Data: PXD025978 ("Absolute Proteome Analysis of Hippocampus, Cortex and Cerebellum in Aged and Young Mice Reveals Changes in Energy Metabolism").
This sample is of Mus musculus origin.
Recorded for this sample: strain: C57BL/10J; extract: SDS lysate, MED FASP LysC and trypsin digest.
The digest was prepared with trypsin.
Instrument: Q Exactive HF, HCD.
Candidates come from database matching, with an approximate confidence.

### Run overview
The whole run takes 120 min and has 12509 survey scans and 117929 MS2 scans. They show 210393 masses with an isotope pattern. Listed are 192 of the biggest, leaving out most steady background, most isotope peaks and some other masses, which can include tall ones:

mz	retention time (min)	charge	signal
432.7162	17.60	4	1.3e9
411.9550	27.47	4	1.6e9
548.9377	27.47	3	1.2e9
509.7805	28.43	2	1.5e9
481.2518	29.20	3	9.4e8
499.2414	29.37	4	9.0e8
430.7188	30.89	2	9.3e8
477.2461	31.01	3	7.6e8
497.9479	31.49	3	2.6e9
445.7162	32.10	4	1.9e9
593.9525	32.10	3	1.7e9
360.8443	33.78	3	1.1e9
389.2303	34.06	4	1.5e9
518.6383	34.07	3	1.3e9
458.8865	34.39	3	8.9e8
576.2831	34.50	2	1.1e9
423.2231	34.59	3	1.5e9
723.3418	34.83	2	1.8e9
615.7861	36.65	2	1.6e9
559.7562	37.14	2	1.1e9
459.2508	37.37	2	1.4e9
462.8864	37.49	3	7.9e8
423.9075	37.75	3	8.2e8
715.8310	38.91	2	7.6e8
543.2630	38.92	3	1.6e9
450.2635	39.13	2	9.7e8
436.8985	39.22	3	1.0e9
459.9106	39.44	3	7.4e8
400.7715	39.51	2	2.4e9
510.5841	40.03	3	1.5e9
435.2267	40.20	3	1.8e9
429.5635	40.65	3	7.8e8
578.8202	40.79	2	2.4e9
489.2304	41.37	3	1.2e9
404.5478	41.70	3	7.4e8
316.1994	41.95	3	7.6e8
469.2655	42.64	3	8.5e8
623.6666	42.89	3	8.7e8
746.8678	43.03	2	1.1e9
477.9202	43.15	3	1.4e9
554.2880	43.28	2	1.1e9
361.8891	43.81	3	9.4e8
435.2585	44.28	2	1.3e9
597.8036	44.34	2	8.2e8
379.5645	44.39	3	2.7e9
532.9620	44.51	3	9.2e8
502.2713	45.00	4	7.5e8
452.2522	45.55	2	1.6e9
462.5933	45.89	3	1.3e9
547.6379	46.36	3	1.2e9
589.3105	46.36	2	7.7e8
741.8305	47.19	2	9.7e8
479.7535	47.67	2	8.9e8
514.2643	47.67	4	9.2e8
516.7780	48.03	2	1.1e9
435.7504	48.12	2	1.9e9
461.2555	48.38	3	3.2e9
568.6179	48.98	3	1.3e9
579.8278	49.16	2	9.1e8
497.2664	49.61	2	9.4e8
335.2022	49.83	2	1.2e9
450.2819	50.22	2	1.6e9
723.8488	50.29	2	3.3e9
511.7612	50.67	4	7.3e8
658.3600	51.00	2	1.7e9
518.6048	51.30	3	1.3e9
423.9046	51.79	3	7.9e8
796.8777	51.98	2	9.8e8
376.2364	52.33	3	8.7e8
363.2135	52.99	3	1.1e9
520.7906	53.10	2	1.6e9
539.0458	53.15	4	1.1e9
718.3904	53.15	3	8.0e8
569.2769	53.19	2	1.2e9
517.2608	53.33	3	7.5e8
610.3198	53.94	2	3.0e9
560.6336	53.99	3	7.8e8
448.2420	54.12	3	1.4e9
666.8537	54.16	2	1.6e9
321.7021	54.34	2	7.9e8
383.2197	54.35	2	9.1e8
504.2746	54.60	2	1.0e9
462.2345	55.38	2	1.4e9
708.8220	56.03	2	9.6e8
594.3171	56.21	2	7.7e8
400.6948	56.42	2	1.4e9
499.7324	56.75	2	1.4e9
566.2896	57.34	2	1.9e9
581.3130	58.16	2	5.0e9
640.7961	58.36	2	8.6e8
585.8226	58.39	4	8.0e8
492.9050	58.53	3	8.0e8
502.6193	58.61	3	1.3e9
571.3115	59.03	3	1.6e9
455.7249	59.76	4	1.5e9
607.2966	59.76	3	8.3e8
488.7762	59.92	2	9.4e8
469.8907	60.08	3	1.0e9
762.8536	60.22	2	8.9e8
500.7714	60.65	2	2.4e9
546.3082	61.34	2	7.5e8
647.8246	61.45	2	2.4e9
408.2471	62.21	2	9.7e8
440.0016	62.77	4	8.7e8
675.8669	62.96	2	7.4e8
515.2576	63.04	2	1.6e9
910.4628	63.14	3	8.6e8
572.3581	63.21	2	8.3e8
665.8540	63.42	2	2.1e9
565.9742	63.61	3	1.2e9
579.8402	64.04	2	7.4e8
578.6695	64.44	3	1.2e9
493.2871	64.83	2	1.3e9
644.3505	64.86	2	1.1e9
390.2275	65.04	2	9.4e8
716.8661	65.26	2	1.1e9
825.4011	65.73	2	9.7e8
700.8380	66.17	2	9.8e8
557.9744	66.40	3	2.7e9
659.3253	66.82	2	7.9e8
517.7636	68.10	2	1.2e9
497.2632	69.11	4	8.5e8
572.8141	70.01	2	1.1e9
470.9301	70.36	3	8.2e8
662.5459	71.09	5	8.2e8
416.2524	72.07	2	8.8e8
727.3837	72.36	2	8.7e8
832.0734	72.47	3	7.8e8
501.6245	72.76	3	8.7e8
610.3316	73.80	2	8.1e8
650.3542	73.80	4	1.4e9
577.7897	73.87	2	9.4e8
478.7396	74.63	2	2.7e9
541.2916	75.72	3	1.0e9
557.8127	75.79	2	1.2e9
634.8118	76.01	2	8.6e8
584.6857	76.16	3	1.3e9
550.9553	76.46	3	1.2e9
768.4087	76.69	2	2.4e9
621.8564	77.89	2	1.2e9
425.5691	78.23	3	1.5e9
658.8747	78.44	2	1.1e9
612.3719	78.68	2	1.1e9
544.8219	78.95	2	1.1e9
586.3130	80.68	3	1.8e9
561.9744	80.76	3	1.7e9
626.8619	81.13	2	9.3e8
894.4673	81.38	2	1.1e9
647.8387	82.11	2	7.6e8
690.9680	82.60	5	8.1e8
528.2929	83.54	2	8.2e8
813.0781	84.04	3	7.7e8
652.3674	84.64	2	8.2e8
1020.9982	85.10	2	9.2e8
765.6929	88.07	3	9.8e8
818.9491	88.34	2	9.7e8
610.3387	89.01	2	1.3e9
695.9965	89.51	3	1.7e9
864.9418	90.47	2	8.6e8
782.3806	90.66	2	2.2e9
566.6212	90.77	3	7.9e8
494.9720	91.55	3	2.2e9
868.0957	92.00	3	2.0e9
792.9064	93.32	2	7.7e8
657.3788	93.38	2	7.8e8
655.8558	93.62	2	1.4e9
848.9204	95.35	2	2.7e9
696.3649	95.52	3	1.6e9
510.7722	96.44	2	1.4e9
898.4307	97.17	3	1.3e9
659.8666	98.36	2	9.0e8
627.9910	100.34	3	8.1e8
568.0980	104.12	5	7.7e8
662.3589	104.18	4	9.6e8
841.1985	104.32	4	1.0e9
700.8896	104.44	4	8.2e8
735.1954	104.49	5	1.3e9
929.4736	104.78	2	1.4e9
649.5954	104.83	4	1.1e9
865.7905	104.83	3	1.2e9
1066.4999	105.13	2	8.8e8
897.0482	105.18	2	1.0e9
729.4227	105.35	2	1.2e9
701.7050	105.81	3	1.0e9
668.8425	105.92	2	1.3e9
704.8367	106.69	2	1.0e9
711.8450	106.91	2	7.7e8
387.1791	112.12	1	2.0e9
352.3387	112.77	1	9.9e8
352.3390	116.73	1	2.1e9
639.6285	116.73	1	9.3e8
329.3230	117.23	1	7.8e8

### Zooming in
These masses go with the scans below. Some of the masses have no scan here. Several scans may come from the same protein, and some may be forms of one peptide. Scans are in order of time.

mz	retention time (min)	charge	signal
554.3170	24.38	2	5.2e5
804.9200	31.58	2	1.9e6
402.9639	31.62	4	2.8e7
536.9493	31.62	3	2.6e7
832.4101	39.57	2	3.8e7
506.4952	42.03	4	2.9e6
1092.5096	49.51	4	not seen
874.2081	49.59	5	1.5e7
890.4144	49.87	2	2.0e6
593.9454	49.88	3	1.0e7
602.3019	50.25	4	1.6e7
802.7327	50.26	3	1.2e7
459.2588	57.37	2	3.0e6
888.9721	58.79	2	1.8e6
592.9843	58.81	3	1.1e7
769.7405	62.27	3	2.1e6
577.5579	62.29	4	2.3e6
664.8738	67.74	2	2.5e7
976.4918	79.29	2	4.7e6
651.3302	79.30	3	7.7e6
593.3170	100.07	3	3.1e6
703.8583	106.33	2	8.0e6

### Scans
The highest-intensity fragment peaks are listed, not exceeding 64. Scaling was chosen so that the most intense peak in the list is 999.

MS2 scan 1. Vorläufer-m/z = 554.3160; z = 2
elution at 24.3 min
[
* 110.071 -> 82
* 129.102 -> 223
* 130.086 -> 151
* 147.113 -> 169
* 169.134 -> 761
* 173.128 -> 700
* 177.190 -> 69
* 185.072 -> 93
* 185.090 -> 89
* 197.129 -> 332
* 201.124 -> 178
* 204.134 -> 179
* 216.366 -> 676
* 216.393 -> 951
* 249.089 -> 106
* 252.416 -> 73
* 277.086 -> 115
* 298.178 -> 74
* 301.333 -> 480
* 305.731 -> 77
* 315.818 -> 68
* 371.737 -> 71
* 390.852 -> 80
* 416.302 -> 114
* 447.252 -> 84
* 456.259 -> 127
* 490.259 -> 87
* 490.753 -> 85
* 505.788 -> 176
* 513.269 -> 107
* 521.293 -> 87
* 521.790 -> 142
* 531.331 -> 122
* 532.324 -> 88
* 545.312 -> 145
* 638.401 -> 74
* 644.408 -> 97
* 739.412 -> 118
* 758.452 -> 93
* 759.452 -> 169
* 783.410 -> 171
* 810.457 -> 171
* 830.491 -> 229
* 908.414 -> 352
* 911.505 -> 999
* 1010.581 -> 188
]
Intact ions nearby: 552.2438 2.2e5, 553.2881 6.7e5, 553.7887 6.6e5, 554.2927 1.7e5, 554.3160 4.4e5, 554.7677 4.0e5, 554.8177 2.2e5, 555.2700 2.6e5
Candidates:
* PVTALRHEGK: 0.99
Ion assignments: 147.113 (y1 +K), 204.134 (y2 +G), 739.412 (y6), 810.457 (y7 +A), 911.505 (y8 +T), 456.259 (y8 2+), 1010.581 (y9 +V), 505.788 (y9 2+), 197.129 (b2 +PV), 298.178 (b3 +T), 638.401 (b6 +ALR), 129.102 (y1-H2O), 130.086 (y1-NH3), 447.252 (y8-H2O 2+), 169.134 (a2), 545.312 (p-H2O 2+), 110.071 (imm. H)

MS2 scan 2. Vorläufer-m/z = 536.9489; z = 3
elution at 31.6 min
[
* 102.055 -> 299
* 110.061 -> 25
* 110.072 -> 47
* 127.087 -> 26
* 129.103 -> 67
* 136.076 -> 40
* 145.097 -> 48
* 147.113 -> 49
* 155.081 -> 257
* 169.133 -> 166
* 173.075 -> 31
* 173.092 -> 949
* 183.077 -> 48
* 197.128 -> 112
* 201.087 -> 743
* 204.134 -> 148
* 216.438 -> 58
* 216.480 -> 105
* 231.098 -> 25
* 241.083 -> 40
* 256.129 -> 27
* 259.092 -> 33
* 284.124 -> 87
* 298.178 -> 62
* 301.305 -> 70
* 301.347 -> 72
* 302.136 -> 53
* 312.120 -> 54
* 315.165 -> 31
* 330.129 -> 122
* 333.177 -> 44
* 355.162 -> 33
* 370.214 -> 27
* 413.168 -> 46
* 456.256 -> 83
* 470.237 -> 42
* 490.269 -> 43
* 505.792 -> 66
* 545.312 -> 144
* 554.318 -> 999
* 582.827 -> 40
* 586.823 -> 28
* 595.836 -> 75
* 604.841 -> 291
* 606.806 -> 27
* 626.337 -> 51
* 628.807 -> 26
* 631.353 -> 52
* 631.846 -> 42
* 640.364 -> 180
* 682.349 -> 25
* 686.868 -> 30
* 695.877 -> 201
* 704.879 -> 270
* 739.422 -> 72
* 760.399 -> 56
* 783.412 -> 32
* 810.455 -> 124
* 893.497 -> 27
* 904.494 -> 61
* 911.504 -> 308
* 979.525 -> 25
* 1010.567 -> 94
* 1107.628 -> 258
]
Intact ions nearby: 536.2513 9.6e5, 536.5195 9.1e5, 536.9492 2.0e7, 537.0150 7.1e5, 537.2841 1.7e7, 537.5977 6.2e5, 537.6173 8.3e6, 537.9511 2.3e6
Compared with scan 1, this peptide measures about 501.21 Da heavier. Recurring here: scan 1's y1, y2, y6, y7, y8, y8 2+, y9 and y9 2+.
Candidates:
* AEEATPVTALRHEGK: 0.99
Ion assignments: 147.113 (y1 +K), 204.134 (y2 +G), 333.177 (y3 +E), 470.237 (y4 +H), 626.337 (y5 +R), 739.422 (y6 +L), 370.214 (y6 2+), 810.455 (y7 +A), 911.504 (y8 +T), 456.256 (y8 2+), 1010.567 (y9 +V), 505.792 (y9 2+), 1107.628 (y10 +P), 554.318 (y10 2+), 604.841 (y11 2+ +T), 640.364 (y12 2+ +A), 704.879 (y13 2+ +E), 201.087 (b2 +AE), 330.129 (b3 +E), 129.103 (y1-H2O), 315.165 (y3-H2O), 893.497 (y8-H2O), 545.312 (y10-H2O 2+), 595.836 (y11-H2O 2+), 631.353 (y12-H2O 2+), 631.846 (y12-NH3 2+), 695.877 (y13-H2O 2+), 760.399 (y14-H2O 2+), 183.077 (b2-H2O), 312.120 (b3-H2O), 173.092 (a2), 302.136 (a3), 169.133 (internal PV-CO), 197.128 (internal PV), 231.098 (internal EE-CO), 241.083 (internal EE-H2O), 259.092 (internal EE), 298.178 (internal TPV), 102.055 (imm. E), 110.072 (imm. H)

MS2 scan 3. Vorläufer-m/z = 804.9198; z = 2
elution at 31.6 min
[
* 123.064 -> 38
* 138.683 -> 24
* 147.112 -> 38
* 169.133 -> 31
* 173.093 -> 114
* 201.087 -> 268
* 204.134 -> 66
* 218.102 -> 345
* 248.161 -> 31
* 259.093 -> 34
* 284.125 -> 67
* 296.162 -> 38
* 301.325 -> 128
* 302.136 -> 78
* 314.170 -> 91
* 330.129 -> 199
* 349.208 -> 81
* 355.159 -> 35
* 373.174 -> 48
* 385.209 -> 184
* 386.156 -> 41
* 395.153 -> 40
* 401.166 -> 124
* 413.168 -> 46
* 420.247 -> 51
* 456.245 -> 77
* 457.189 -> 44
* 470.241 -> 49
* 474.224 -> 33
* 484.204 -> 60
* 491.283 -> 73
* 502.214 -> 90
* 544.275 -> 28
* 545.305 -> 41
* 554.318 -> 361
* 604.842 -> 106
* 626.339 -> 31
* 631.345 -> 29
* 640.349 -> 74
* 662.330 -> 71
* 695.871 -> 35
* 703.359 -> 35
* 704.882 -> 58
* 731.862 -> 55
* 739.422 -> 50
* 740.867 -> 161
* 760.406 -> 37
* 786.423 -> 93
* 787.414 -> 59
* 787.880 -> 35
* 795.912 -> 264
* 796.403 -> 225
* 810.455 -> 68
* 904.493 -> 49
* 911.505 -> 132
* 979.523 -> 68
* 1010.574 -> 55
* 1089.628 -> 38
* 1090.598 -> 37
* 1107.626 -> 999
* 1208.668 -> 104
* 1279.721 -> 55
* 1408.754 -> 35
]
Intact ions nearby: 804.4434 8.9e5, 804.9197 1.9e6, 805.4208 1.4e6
The same neutral mass as scan 2, at another charge and at about the same time. Shared peaks include scan 2's y6, y7, y8, y9, y10, y10 2+, y11 2+ and y13 2+.
Candidates:
* AEEATPVTALRHEGK: 0.99
Ion assignments: 147.112 (y1 +K), 204.134 (y2 +G), 470.241 (y4 +HE), 626.339 (y5 +R), 739.422 (y6 +L), 810.455 (y7 +A), 911.505 (y8 +T), 1010.574 (y9 +V), 1107.626 (y10 +P), 554.318 (y10 2+), 1208.668 (y11 +T), 604.842 (y11 2+), 1279.721 (y12 +A), 1408.754 (y13 +E), 704.882 (y13 2+), 201.087 (b2 +AE), 330.129 (b3 +E), 401.166 (b4 +A), 502.214 (b5 +T), 703.359 (b13 2+), 731.862 (b14 2+ +G), 1089.628 (y10-H2O), 1090.598 (y10-NH3), 545.305 (y10-H2O 2+), 631.345 (y12-H2O 2+), 695.871 (y13-H2O 2+), 760.406 (y14-H2O 2+), 484.204 (b5-H2O), 173.093 (a2), 302.136 (a3), 373.174 (a4), 795.912 (p-H2O 2+), 796.403 (p-NH3 2+), 259.093 (internal EE)

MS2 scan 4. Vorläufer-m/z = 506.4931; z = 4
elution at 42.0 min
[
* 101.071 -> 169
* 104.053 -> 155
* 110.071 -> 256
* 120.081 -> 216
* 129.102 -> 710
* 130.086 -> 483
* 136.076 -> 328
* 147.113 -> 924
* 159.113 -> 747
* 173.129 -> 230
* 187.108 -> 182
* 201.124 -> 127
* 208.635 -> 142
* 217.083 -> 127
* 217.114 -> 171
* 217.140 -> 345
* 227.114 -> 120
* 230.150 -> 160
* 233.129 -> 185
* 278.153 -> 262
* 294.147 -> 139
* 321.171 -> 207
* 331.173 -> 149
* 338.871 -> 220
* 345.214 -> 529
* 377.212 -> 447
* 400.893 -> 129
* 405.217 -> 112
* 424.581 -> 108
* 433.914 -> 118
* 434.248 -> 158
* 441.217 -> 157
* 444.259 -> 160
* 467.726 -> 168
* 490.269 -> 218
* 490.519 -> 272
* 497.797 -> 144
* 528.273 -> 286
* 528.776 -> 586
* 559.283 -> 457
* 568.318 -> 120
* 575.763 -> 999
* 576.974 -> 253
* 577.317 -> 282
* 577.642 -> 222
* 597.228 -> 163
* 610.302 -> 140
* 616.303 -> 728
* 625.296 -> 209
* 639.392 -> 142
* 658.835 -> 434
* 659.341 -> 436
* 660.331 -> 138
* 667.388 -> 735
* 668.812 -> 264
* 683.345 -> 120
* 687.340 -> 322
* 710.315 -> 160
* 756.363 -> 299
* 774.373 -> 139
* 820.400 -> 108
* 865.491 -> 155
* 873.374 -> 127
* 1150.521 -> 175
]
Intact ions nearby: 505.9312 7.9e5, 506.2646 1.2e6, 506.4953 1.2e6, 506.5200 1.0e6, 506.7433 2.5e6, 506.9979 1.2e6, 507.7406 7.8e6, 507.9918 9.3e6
Candidates:
* SRSLDGASVSENHEIYMK: 0.99
Ion assignments: 147.113 (y1 +K), 278.153 (y2 +M), 441.217 (y3 +Y), 683.345 (y5 +EI), 820.400 (y6 +H), 467.726 (y7 2+ +N), 1150.521 (y9 +SE), 575.763 (y9 2+), 625.296 (y10 2+ +V), 668.812 (y11 2+ +S), 331.173 (b3 +SRS), 444.259 (b4 +L), 559.283 (b5 +D), 616.303 (b6 +G), 687.340 (b7 +A), 774.373 (b8 +S), 129.102 (y1-H2O), 130.086 (y1-NH3), 227.114 (b2-NH3), 756.363 (b8-H2O), 104.053 (imm. M), 110.071 (imm. H), 136.076 (imm. Y)

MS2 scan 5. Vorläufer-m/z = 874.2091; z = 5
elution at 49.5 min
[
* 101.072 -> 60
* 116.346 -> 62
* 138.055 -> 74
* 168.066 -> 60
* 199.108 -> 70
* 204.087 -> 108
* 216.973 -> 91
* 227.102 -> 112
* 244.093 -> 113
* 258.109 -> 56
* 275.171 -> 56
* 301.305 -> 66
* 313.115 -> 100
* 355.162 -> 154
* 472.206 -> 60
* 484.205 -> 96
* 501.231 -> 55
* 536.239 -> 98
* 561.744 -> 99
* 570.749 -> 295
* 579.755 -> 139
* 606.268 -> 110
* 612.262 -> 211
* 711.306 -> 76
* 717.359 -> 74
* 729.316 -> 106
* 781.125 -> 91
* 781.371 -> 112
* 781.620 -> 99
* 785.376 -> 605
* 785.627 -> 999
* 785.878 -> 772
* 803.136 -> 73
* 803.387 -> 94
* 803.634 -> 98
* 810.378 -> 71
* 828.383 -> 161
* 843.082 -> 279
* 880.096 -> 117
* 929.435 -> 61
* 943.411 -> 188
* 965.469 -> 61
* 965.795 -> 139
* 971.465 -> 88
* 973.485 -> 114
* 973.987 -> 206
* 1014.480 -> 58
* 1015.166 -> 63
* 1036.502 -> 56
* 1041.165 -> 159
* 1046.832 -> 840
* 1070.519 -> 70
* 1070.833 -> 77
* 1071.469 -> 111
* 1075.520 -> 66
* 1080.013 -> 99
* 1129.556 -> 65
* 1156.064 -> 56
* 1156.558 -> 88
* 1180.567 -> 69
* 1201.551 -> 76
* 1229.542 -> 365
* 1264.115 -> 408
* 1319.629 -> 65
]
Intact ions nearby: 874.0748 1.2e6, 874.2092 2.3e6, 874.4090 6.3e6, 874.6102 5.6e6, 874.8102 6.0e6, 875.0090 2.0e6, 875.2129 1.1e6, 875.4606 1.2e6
Candidates:
* EQRGEEVDQSAPEQEQPATVSHEEEQASTIRTSEGLEQK: 0.90
Ion assignments: 275.171 (y2 +QK), 1036.502 (y18 2+), 1080.013 (y19 2+ +S), 1129.556 (y20 2+ +V), 1264.115 (y23 2+ +PAT), 843.082 (y23 3+), 971.465 (y26 3+ +QEQ), 1014.480 (y27 3+ +E), 1046.832 (y28 3+ +P), 1070.519 (y29 3+ +A), 258.109 (b2 +EQ), 729.316 (b6), 828.383 (b7 +V), 943.411 (b8 +D), 472.206 (b8 2+), 1071.469 (b9 +Q), 536.239 (b9 2+), 579.755 (b10 2+ +S), 1229.542 (b11 +A), 1319.629 (y24-NH3 2+), 711.306 (b6-H2O), 810.378 (b7-H2O), 570.749 (b10-H2O 2+), 606.268 (b11-H2O 2+), 1201.551 (a11), 199.108 (internal PE-CO), 227.102 (internal PE), 244.093 (internal DQ), 355.162 (internal PEQ), 484.205 (internal PEQE), 612.262 (internal PEQEQ), 101.072 (imm. Q)

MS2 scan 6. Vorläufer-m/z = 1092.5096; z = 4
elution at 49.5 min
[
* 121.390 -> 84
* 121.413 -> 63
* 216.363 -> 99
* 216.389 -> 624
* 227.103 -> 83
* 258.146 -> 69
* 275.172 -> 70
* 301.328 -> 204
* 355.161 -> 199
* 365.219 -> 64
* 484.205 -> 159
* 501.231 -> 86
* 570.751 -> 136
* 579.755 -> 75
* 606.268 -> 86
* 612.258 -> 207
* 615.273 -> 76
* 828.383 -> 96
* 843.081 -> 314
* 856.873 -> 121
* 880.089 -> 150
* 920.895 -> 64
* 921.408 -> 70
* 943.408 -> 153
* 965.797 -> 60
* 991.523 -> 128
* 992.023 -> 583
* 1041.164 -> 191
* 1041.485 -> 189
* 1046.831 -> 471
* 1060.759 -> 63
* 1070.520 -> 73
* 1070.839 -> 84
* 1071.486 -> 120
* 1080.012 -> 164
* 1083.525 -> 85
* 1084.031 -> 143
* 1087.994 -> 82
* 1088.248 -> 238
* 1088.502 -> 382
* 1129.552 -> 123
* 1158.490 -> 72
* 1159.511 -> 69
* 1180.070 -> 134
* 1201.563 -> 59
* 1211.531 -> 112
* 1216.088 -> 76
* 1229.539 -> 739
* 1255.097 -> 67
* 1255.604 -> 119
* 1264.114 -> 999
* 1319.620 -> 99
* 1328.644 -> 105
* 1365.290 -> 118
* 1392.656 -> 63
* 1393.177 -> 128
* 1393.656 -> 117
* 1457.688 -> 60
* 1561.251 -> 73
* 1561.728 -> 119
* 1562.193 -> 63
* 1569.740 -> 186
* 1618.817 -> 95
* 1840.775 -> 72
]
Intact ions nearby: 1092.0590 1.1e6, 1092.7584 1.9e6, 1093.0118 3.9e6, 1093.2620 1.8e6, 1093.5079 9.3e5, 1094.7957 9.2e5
Same neutral mass as scan 5, at another charge and at about the same time. Shared peaks include scan 5's b11, y2, y19 2+, y20 2+, y23 2+, y23 3+, y28 3+ and y29 3+.
Candidates:
* EQRGEEVDQSAPEQEQPATVSHEEEQASTIRTSEGLEQK: 0.90
Ion assignments: 275.172 (y2 +QK), 1080.012 (y19 2+), 1129.552 (y20 2+ +V), 1180.070 (y21 2+ +T), 1264.114 (y23 2+ +PA), 843.081 (y23 3+), 1392.656 (y25 2+ +EQ), 1569.740 (y28 2+ +PEQ), 1046.831 (y28 3+), 1070.520 (y29 3+ +A), 828.383 (b7), 943.408 (b8 +D), 1071.486 (b9 +Q), 1158.490 (b10 +S), 579.755 (b10 2+), 1229.539 (b11 +A), 615.273 (b11 2+), 856.873 (b15 2+), 1840.775 (b16 +Q), 920.895 (b16 2+), 1159.511 (b31 3+), 258.146 (y2-NH3), 1255.097 (y23-H2O 2+), 1255.604 (y23-NH3 2+), 1319.620 (y24-NH3 2+), 1561.251 (y28-NH3 2+), 570.751 (b10-H2O 2+), 1211.531 (b11-H2O), 606.268 (b11-H2O 2+), 1087.994 (p-H2O 4+), 1088.248 (p-NH3 4+), 227.103 (internal PE), 355.161 (internal PEQ), 484.205 (internal PEQE), 612.258 (internal PEQEQ), 1088.502 (p-NH3 4+ 13C)

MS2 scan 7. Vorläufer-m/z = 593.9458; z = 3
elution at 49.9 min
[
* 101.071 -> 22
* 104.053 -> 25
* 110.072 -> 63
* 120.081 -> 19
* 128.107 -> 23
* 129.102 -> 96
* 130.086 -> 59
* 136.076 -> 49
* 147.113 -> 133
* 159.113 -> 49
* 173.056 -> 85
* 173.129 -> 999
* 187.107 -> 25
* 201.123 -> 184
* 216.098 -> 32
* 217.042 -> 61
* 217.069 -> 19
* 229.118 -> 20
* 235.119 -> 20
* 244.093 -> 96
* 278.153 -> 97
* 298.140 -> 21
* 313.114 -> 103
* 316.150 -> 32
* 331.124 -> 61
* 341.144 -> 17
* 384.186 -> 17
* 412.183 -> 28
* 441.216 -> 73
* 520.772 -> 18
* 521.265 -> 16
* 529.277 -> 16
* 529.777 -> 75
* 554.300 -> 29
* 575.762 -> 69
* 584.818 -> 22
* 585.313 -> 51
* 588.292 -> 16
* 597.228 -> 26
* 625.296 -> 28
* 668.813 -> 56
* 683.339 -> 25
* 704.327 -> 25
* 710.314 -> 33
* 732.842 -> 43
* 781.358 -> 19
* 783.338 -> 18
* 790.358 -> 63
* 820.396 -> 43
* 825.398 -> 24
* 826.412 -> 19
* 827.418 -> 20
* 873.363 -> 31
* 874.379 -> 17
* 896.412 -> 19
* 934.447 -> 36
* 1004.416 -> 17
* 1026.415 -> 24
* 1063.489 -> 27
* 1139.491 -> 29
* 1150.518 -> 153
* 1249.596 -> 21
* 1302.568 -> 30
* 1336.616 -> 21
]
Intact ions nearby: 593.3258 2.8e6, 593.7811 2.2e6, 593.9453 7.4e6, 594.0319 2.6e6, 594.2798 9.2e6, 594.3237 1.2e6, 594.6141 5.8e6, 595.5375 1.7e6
Compared with scan 4, the neutral mass is about 243.13 Da lighter. Shared peaks include scan 4's y2, y3, y5, y6, y9, y9 2+, y10 2+ and y11 2+. Shifted by that mass: that scan's b5 to 316.150 (b3 here).
Candidates:
* SLDGASVSENHEIYMK: 0.99
Ion assignments: 147.113 (y1 +K), 278.153 (y2 +M), 441.216 (y3 +Y), 554.300 (y4 +I), 683.339 (y5 +E), 820.396 (y6 +H), 934.447 (y7 +N), 1063.489 (y8 +E), 1150.518 (y9 +S), 575.762 (y9 2+), 1249.596 (y10 +V), 625.296 (y10 2+), 1336.616 (y11 +S), 668.813 (y11 2+), 704.327 (y12 2+ +A), 732.842 (y13 2+ +G), 790.358 (y14 2+ +D), 201.123 (b2 +SL), 316.150 (b3 +D), 129.102 (y1-H2O), 130.086 (y1-NH3), 781.358 (y14-H2O 2+), 298.140 (b3-H2O), 173.129 (a2), 159.113 (internal SV-CO), 173.056 (internal DG), 187.107 (internal SV), 216.098 (internal GAS), 229.118 (internal LD), 244.093 (internal EN), 313.114 (internal SEN-H2O), 331.124 (internal SEN), 104.053 (imm. M), 110.072 (imm. H), 136.076 (imm. Y)

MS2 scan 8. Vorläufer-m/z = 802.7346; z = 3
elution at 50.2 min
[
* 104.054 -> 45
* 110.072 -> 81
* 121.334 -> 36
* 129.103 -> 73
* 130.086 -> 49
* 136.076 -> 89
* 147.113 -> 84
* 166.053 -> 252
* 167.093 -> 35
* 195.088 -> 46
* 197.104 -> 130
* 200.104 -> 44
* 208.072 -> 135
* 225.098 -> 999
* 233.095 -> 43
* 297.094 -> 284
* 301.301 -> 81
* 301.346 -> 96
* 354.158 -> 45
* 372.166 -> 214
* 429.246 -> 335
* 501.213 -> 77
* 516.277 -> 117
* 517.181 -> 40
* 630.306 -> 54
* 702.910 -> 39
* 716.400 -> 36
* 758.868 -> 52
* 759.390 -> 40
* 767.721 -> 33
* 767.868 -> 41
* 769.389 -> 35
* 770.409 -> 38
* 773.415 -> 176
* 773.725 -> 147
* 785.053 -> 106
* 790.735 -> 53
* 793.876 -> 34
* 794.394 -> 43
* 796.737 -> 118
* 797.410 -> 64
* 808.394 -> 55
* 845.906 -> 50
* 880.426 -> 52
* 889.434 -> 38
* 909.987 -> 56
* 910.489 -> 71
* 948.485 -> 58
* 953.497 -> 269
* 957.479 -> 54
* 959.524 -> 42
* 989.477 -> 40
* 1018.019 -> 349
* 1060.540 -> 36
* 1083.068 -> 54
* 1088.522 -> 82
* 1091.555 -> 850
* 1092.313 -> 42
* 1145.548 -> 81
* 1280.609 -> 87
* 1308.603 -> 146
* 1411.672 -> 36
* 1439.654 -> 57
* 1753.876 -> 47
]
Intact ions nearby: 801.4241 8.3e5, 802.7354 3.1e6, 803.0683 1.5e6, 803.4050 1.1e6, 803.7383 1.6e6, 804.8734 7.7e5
Candidates:
* SHFESSTVRVESTSVGSISPGGAK: 0.99
Ion assignments: 147.113 (y1 +K), 429.246 (y5), 516.277 (y6 +S), 716.400 (y8 +SI), 773.415 (y9 +G), 959.524 (y11 +SV), 909.987 (y19 2+), 953.497 (y20 2+ +S), 1018.019 (y21 2+ +E), 1091.555 (y22 2+ +F), 773.725 (y23 3+ +H), 225.098 (b2 +SH), 372.166 (b3 +F), 501.213 (b4 +E), 630.306 (b11 2+), 767.868 (b14 2+ +STS), 845.906 (b16 2+ +VG), 889.434 (b17 2+ +S), 989.477 (b19 2+ +IS), 129.103 (y1-H2O), 130.086 (y1-NH3), 354.158 (b3-H2O), 758.868 (b14-H2O 2+), 808.394 (b15-H2O 2+), 880.426 (b17-H2O 2+), 197.104 (a2), 796.737 (p-H2O 3+), 110.072 (imm. H), 910.489 (y19 2+ 13C)

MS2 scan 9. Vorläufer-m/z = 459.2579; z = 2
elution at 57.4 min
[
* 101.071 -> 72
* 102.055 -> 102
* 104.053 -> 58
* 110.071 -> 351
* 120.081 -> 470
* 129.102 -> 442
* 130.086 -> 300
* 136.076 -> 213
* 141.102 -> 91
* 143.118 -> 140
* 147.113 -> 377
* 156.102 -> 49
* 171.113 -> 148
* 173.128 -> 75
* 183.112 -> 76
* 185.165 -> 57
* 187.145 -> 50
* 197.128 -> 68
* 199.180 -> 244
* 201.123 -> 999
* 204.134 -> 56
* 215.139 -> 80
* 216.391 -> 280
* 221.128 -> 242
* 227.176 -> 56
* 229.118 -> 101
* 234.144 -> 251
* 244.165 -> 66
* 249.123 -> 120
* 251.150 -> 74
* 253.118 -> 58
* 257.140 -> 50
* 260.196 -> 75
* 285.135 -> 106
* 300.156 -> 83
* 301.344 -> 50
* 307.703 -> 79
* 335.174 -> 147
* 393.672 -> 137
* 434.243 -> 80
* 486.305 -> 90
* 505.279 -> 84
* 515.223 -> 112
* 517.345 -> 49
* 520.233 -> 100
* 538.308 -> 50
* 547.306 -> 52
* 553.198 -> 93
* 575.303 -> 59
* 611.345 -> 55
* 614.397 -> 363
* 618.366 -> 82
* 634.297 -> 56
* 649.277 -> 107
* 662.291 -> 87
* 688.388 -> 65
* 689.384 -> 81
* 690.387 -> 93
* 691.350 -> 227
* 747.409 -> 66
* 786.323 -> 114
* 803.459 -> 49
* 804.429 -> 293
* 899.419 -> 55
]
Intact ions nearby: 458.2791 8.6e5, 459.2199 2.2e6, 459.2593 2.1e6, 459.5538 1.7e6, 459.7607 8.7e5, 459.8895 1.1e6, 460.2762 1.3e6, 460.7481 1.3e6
Candidates:
* LGELAVGMK: 0.85
* LGENMILK: 0.15
Ion assignments (top candidate): 147.113 (y1 +K), 335.174 (y3 +GM), 434.243 (y4 +V), 505.279 (y5 +A), 618.366 (y6 +L), 747.409 (y7 +E), 804.429 (y8 +G), 171.113 (b2 +LG), 300.156 (b3 +E), 129.102 (y1-H2O), 130.086 (y1-NH3), 143.118 (a2), 102.055 (imm. E), 104.053 (imm. M)

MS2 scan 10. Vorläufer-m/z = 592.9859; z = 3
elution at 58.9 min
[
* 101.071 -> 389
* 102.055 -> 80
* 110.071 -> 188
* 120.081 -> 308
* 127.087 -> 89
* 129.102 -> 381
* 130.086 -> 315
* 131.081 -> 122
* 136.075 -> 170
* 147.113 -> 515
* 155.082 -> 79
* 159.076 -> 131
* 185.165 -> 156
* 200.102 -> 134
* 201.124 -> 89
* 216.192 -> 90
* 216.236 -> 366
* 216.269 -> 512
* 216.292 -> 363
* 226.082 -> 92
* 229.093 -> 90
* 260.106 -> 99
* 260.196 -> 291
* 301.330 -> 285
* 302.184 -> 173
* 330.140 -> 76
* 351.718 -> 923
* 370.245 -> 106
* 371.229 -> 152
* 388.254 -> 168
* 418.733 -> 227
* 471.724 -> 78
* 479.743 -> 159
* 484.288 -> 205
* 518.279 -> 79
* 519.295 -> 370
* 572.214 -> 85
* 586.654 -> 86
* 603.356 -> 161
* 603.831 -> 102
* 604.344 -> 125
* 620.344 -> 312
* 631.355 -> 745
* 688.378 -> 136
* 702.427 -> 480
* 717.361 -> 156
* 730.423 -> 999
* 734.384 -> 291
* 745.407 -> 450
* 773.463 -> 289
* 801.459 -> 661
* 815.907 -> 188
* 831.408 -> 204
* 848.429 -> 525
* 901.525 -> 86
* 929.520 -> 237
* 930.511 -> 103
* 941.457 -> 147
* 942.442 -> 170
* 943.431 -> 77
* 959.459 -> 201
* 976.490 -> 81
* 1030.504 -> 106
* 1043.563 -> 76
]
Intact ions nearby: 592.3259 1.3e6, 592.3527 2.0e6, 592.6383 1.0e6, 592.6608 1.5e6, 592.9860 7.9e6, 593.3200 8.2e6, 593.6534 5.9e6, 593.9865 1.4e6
Candidates:
* LVRDFVAQNNTMQIK: 0.99
Ion assignments: 147.113 (y1 +K), 260.196 (y2 +I), 388.254 (y3 +Q), 519.295 (y4 +M), 620.344 (y5 +T), 734.384 (y6 +N), 848.429 (y7 +N), 976.490 (y8 +Q), 484.288 (b4), 631.355 (b5 +F), 730.423 (b6 +V), 801.459 (b7 +A), 929.520 (b8 +Q), 1043.563 (b9 +N), 129.102 (y1-H2O), 130.086 (y1-NH3), 370.245 (y3-H2O), 371.229 (y3-NH3), 717.361 (y6-NH3), 831.408 (y7-NH3), 959.459 (y8-NH3), 479.743 (y8-H2O 2+), 1030.504 (y9-NH3), 185.165 (a2), 603.356 (a5), 702.427 (a6), 773.463 (a7), 901.525 (a8), 200.102 (internal AQ), 229.093 (internal NN), 260.106 (internal MQ), 330.140 (internal NNT), 101.071 (imm. Q), 120.081 (imm. F)

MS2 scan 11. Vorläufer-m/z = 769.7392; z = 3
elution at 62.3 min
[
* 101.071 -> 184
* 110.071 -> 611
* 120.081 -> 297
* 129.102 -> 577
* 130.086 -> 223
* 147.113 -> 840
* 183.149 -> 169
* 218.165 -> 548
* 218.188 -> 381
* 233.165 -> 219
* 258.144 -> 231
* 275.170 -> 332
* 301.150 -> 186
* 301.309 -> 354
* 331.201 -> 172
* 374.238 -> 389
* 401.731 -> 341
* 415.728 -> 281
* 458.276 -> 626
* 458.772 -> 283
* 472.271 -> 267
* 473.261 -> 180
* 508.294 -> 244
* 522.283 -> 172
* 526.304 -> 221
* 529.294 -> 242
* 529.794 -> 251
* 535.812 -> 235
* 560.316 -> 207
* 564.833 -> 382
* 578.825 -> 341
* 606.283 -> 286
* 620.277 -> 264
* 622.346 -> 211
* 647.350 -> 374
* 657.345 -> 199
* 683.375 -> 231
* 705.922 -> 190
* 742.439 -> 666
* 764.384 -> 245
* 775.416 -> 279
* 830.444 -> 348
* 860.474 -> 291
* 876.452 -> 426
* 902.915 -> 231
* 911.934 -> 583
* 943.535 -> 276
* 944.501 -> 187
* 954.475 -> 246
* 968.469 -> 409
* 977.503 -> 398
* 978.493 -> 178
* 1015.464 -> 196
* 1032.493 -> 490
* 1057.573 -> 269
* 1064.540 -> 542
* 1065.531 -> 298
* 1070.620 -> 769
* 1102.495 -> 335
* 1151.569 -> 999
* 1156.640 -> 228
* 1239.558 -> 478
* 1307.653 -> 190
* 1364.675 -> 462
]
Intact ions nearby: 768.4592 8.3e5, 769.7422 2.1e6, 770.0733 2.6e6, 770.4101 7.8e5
Candidates:
* ARKPTEFIGGVSSTTQSWVQK: 0.99
Ion assignments: 147.113 (y1 +K), 275.170 (y2 +Q), 374.238 (y3 +V), 560.316 (y4 +W), 647.350 (y5 +S), 775.416 (y6 +Q), 876.452 (y7 +T), 977.503 (y8 +T), 1064.540 (y9 +S), 1151.569 (y10 +S), 1307.653 (y12 +GV), 1364.675 (y13 +G), 683.375 (b6), 830.444 (b7 +F), 415.728 (b7 2+), 943.535 (b8 +I), 472.271 (b8 2+), 1057.573 (b10 +GG), 529.294 (b10 2+), 1156.640 (b11 +V), 578.825 (b11 2+), 622.346 (b12 2+ +S), 129.102 (y1-H2O), 130.086 (y1-NH3), 258.144 (y2-NH3), 657.345 (b13-NH3 2+), 301.150 (internal GGVS), 101.071 (imm. Q), 120.081 (imm. F), 529.794 (b10 2+ 13C)

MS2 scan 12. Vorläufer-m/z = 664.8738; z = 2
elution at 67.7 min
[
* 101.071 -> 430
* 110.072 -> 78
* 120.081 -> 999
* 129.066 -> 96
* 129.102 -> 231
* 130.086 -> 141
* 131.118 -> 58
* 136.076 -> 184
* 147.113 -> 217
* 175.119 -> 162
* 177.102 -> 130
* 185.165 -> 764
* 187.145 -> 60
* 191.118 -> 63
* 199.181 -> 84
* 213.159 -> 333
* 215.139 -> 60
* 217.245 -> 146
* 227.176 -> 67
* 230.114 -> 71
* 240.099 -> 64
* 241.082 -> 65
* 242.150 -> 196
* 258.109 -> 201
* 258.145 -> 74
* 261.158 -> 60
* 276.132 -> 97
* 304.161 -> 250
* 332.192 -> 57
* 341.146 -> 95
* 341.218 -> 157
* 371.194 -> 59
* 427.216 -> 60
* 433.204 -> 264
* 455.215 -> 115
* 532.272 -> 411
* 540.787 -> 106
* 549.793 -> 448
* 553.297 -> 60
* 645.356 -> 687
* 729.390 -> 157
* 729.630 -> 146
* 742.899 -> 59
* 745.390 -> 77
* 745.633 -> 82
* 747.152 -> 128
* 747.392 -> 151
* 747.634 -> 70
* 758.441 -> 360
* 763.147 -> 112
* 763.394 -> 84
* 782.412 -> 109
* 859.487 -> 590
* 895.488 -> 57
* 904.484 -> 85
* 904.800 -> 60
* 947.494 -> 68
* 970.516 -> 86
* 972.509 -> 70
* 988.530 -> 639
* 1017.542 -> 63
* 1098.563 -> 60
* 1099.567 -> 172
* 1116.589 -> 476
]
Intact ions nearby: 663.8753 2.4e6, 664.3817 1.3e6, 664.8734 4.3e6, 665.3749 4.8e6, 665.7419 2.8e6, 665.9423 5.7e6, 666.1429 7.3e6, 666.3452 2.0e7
Candidates:
* VLQETILVEER: 0.99
Ion assignments: 175.119 (y1 +R), 304.161 (y2 +E), 433.204 (y3 +E), 532.272 (y4 +V), 645.356 (y5 +L), 758.441 (y6 +I), 859.487 (y7 +T), 988.530 (y8 +E), 1116.589 (y9 +Q), 213.159 (b2 +VL), 341.218 (b3 +Q), 970.516 (y8-H2O), 1099.567 (y9-NH3), 549.793 (y9-H2O 2+), 553.297 (b5-H2O), 185.165 (a2), 187.145 (internal TI-CO), 199.181 (internal IL-CO), 215.139 (internal TI), 227.176 (internal IL), 230.114 (internal QE-CO), 240.099 (internal QE-H2O), 242.150 (internal LQ), 258.109 (internal QE), 371.194 (internal LQE), 101.071 (imm. Q)

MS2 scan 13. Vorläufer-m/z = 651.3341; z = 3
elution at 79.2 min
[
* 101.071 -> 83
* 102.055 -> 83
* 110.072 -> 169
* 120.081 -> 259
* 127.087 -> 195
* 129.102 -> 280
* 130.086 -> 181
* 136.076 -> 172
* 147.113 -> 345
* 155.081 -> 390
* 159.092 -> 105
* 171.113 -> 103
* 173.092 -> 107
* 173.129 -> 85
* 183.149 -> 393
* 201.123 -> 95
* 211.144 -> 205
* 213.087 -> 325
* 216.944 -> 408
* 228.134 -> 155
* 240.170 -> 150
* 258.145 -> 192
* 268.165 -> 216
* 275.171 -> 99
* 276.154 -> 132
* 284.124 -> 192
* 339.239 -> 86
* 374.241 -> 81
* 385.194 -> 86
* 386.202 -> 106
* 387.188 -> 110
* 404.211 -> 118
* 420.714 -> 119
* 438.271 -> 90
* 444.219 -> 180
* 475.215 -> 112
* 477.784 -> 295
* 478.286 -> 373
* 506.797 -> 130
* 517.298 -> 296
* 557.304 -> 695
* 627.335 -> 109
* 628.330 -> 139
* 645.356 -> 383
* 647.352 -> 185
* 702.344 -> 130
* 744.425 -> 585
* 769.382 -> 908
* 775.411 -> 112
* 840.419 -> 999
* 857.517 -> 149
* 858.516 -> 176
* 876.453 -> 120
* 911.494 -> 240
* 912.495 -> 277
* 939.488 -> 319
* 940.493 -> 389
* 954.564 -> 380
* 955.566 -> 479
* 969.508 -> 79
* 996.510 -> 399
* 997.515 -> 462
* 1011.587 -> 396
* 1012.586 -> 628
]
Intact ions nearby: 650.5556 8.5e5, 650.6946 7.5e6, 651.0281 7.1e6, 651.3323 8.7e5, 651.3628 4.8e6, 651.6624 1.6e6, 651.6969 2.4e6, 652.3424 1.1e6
Relative to scan 11, this peptide measures about 355.22 Da lighter. Shared peaks include scan 11's y1, y2, y3, y5, y6 and y7. Moved by the same mass: scan 11's b10 to 702.344 (b7 here).
Candidates:
* PTEFIGGVSSTTQSWVQK: 0.90
Ion assignments: 147.113 (y1 +K), 275.171 (y2 +Q), 374.241 (y3 +V), 647.352 (y5 +SW), 775.411 (y6 +Q), 876.453 (y7 +T), 475.215 (b4), 702.344 (b7 +IGG), 129.102 (y1-H2O), 130.086 (y1-NH3), 258.145 (y2-NH3), 171.113 (a2), 101.071 (imm. Q), 102.055 (imm. E), 120.081 (imm. F), 159.092 (imm. W)

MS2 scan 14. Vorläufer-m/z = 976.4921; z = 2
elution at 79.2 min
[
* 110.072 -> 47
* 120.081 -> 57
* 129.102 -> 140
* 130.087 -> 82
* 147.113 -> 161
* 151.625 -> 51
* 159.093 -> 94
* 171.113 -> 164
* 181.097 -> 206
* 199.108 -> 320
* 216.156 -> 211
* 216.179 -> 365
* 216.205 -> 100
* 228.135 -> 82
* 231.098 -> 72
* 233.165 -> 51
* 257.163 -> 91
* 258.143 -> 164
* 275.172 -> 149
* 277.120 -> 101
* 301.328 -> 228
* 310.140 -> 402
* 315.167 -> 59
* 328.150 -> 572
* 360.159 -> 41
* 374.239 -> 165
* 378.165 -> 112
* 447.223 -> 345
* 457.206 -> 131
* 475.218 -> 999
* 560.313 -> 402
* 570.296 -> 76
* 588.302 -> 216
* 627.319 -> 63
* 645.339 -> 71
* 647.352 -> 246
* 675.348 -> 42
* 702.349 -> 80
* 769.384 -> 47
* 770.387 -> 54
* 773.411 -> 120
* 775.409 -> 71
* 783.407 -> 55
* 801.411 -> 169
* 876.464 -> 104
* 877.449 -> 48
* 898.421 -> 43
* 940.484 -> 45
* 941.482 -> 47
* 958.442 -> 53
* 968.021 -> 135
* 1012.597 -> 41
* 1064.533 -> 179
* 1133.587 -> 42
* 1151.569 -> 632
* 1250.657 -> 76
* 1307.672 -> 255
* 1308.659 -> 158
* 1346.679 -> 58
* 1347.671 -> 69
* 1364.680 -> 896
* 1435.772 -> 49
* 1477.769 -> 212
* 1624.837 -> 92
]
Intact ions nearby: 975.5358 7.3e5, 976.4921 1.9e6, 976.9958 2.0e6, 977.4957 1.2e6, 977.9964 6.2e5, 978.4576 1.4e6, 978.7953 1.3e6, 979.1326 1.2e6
Same neutral mass as scan 13, in a different charge state and at about the same time. Recurring here: scan 13's b4, b7, y1, y2, y3, y5, y6 and y7.
Candidates:
* PTEFIGGVSSTTQSWVQK: 0.99
Ion assignments: 147.113 (y1 +K), 275.172 (y2 +Q), 374.239 (y3 +V), 560.313 (y4 +W), 647.352 (y5 +S), 775.409 (y6 +Q), 876.464 (y7 +T), 1064.533 (y9 +ST), 1151.569 (y10 +S), 1307.672 (y12 +GV), 1364.680 (y13 +G), 1477.769 (y14 +I), 1624.837 (y15 +F), 877.449 (y16 2+ +E), 199.108 (b2 +PT), 328.150 (b3 +E), 475.218 (b4 +F), 588.302 (b5 +I), 702.349 (b7 +GG), 801.411 (b8 +V), 129.102 (y1-H2O), 130.087 (y1-NH3), 257.163 (y2-H2O), 258.143 (y2-NH3), 1346.679 (y13-H2O), 181.097 (b2-H2O), 310.140 (b3-H2O), 457.206 (b4-H2O), 570.296 (b5-H2O), 627.319 (b6-H2O), 783.407 (b8-H2O), 171.113 (a2), 447.223 (a4), 228.135 (internal VQ), 231.098 (internal TE), 277.120 (internal EF), 378.165 (internal TEF), 120.081 (imm. F), 159.093 (imm. W), 1347.671 (y13-H2O 13C)

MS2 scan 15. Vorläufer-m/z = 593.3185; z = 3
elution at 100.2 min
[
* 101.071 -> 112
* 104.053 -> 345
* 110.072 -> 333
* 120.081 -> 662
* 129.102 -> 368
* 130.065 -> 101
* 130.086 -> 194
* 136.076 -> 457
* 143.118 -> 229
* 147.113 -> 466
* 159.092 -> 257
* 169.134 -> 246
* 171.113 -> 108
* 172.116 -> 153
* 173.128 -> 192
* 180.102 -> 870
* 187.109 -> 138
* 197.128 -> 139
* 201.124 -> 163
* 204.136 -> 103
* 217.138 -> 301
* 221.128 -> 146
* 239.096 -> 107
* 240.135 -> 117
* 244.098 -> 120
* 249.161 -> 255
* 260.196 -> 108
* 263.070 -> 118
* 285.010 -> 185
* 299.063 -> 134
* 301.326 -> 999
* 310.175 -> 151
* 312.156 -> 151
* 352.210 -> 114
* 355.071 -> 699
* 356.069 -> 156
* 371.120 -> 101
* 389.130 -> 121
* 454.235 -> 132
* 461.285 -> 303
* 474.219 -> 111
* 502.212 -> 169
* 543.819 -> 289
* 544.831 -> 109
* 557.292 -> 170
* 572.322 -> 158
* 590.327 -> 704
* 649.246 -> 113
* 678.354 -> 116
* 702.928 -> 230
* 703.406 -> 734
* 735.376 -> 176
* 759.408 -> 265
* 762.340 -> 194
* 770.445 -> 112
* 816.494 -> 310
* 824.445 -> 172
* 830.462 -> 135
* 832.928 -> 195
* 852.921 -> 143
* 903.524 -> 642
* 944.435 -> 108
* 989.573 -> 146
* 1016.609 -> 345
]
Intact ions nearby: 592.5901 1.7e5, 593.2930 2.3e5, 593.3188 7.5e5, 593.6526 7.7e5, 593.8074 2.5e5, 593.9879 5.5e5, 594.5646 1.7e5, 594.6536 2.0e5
Candidates:
* LM[Oxidation]DGSEILSLLESARK: 0.99
Ion assignments: 147.113 (y1 +K), 461.285 (y4 +SAR), 590.327 (y5 +E), 703.406 (y6 +L), 352.210 (y6 2+), 816.494 (y7 +L), 903.524 (y8 +S), 1016.609 (y9 +L), 759.408 (y14 2+), 832.928 (y15 2+ +M[Oxidation]), 649.246 (b6), 762.340 (b7 +I), 129.102 (y1-H2O), 130.086 (y1-NH3), 572.322 (y5-H2O), 197.128 (b2-CH4SO), 312.156 (b3-CH4SO), 944.435 (b9-H2O), 389.130 (internal DGSE), 104.053 (imm. M)

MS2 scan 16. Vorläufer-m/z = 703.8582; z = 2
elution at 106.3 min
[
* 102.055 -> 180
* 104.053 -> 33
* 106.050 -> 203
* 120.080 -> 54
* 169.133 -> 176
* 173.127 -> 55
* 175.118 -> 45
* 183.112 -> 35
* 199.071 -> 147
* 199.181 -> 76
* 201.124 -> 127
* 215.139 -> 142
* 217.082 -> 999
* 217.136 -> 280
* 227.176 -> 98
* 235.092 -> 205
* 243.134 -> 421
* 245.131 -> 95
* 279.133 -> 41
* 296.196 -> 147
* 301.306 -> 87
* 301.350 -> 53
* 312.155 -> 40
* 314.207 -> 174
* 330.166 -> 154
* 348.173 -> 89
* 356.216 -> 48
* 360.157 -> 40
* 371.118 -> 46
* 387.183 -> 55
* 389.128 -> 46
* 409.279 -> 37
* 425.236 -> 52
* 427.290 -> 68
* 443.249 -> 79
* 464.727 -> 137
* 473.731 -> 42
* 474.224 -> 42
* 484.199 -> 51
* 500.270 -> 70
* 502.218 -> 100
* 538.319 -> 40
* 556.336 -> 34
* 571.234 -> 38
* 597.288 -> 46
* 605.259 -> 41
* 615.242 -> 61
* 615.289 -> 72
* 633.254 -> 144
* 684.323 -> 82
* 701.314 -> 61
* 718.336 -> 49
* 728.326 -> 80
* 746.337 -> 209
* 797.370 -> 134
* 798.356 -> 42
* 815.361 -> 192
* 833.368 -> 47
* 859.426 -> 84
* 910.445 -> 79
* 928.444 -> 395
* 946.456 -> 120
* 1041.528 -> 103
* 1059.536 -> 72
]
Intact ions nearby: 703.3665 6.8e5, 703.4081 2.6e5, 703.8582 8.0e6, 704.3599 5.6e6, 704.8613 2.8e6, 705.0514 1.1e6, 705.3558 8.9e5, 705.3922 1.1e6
Candidates:
* LMDGSEILSLLES: 0.99
Ion assignments: 106.050 (y1 +S), 235.092 (y2 +E), 348.173 (y3 +L), 245.131 (b2 +LM), 360.157 (b3 +D), 633.254 (b6 +GSE), 746.337 (b7 +I), 859.426 (b8 +L), 946.456 (b9 +S), 1059.536 (b10 +L), 217.082 (y2-H2O), 330.166 (y3-H2O), 443.249 (y4-H2O), 615.242 (b6-H2O), 728.326 (b7-H2O), 928.444 (b9-H2O), 1041.528 (b10-H2O), 217.136 (a2), 605.259 (a6), 173.127 (internal LS-CO), 183.112 (internal LS-H2O), 199.181 (internal IL-CO), 201.124 (internal LS), 215.139 (internal EI-CO), 227.176 (internal IL), 243.134 (internal EI), 296.196 (internal ILS-H2O), 314.207 (internal ILS), 356.216 (internal EIL), 387.183 (internal GSEI), 389.128 (internal DGSE), 427.290 (internal ILSL), 102.055 (imm. E), 104.053 (imm. M)

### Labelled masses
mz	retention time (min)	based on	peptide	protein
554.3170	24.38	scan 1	PVTALRHEGK	Epb41l3
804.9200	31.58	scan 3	AEEATPVTALRHEGK	Epb41l3
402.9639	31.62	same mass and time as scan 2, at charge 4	AEEATPVTALRHEGK	Epb41l3
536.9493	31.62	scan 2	AEEATPVTALRHEGK	Epb41l3
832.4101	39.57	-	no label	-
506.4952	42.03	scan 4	SRSLDGASVSENHEIYMK	Epb41l3
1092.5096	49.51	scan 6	EQRGEEVDQSAPEQEQPATVSHEEEQASTIRTSEGLEQK	Epb41l3
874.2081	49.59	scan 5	EQRGEEVDQSAPEQEQPATVSHEEEQASTIRTSEGLEQK	Epb41l3
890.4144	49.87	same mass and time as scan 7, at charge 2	SLDGASVSENHEIYMK	Epb41l3
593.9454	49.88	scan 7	SLDGASVSENHEIYMK	Epb41l3
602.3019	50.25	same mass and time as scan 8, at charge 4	SHFESSTVRVESTSVGSISPGGAK	Epb41l3
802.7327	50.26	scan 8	SHFESSTVRVESTSVGSISPGGAK	Epb41l3
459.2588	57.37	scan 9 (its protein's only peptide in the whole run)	LGELAVGMK	Zbtb16 (rests on one peptide)
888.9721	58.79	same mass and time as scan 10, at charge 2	LVRDFVAQNNTMQIK	Vac14
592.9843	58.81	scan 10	LVRDFVAQNNTMQIK	Vac14
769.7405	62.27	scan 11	ARKPTEFIGGVSSTTQSWVQK	Epb41l3
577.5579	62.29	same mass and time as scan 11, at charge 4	ARKPTEFIGGVSSTTQSWVQK	Epb41l3
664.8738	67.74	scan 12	VLQETILVEER	Epb41l3
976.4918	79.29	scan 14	PTEFIGGVSSTTQSWVQK	Epb41l3
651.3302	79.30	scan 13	PTEFIGGVSSTTQSWVQK	Epb41l3
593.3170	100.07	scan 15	LM[Oxidation]DGSEILSLLESARK	Epb41l3
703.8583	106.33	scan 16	LMDGSEILSLLES	Epb41l3

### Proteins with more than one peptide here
- Scans 1, 2, 3, 4, 5, 6, 7, 8, 11, 12, 13, 14, 15 and 16: 11 peptides of Band 4.1-like protein 3 (Epb41l3, Q9WV92). These scans cover residues 449-466, 514-528, 631-664, 690-700 and 747-809 of its 929 residues.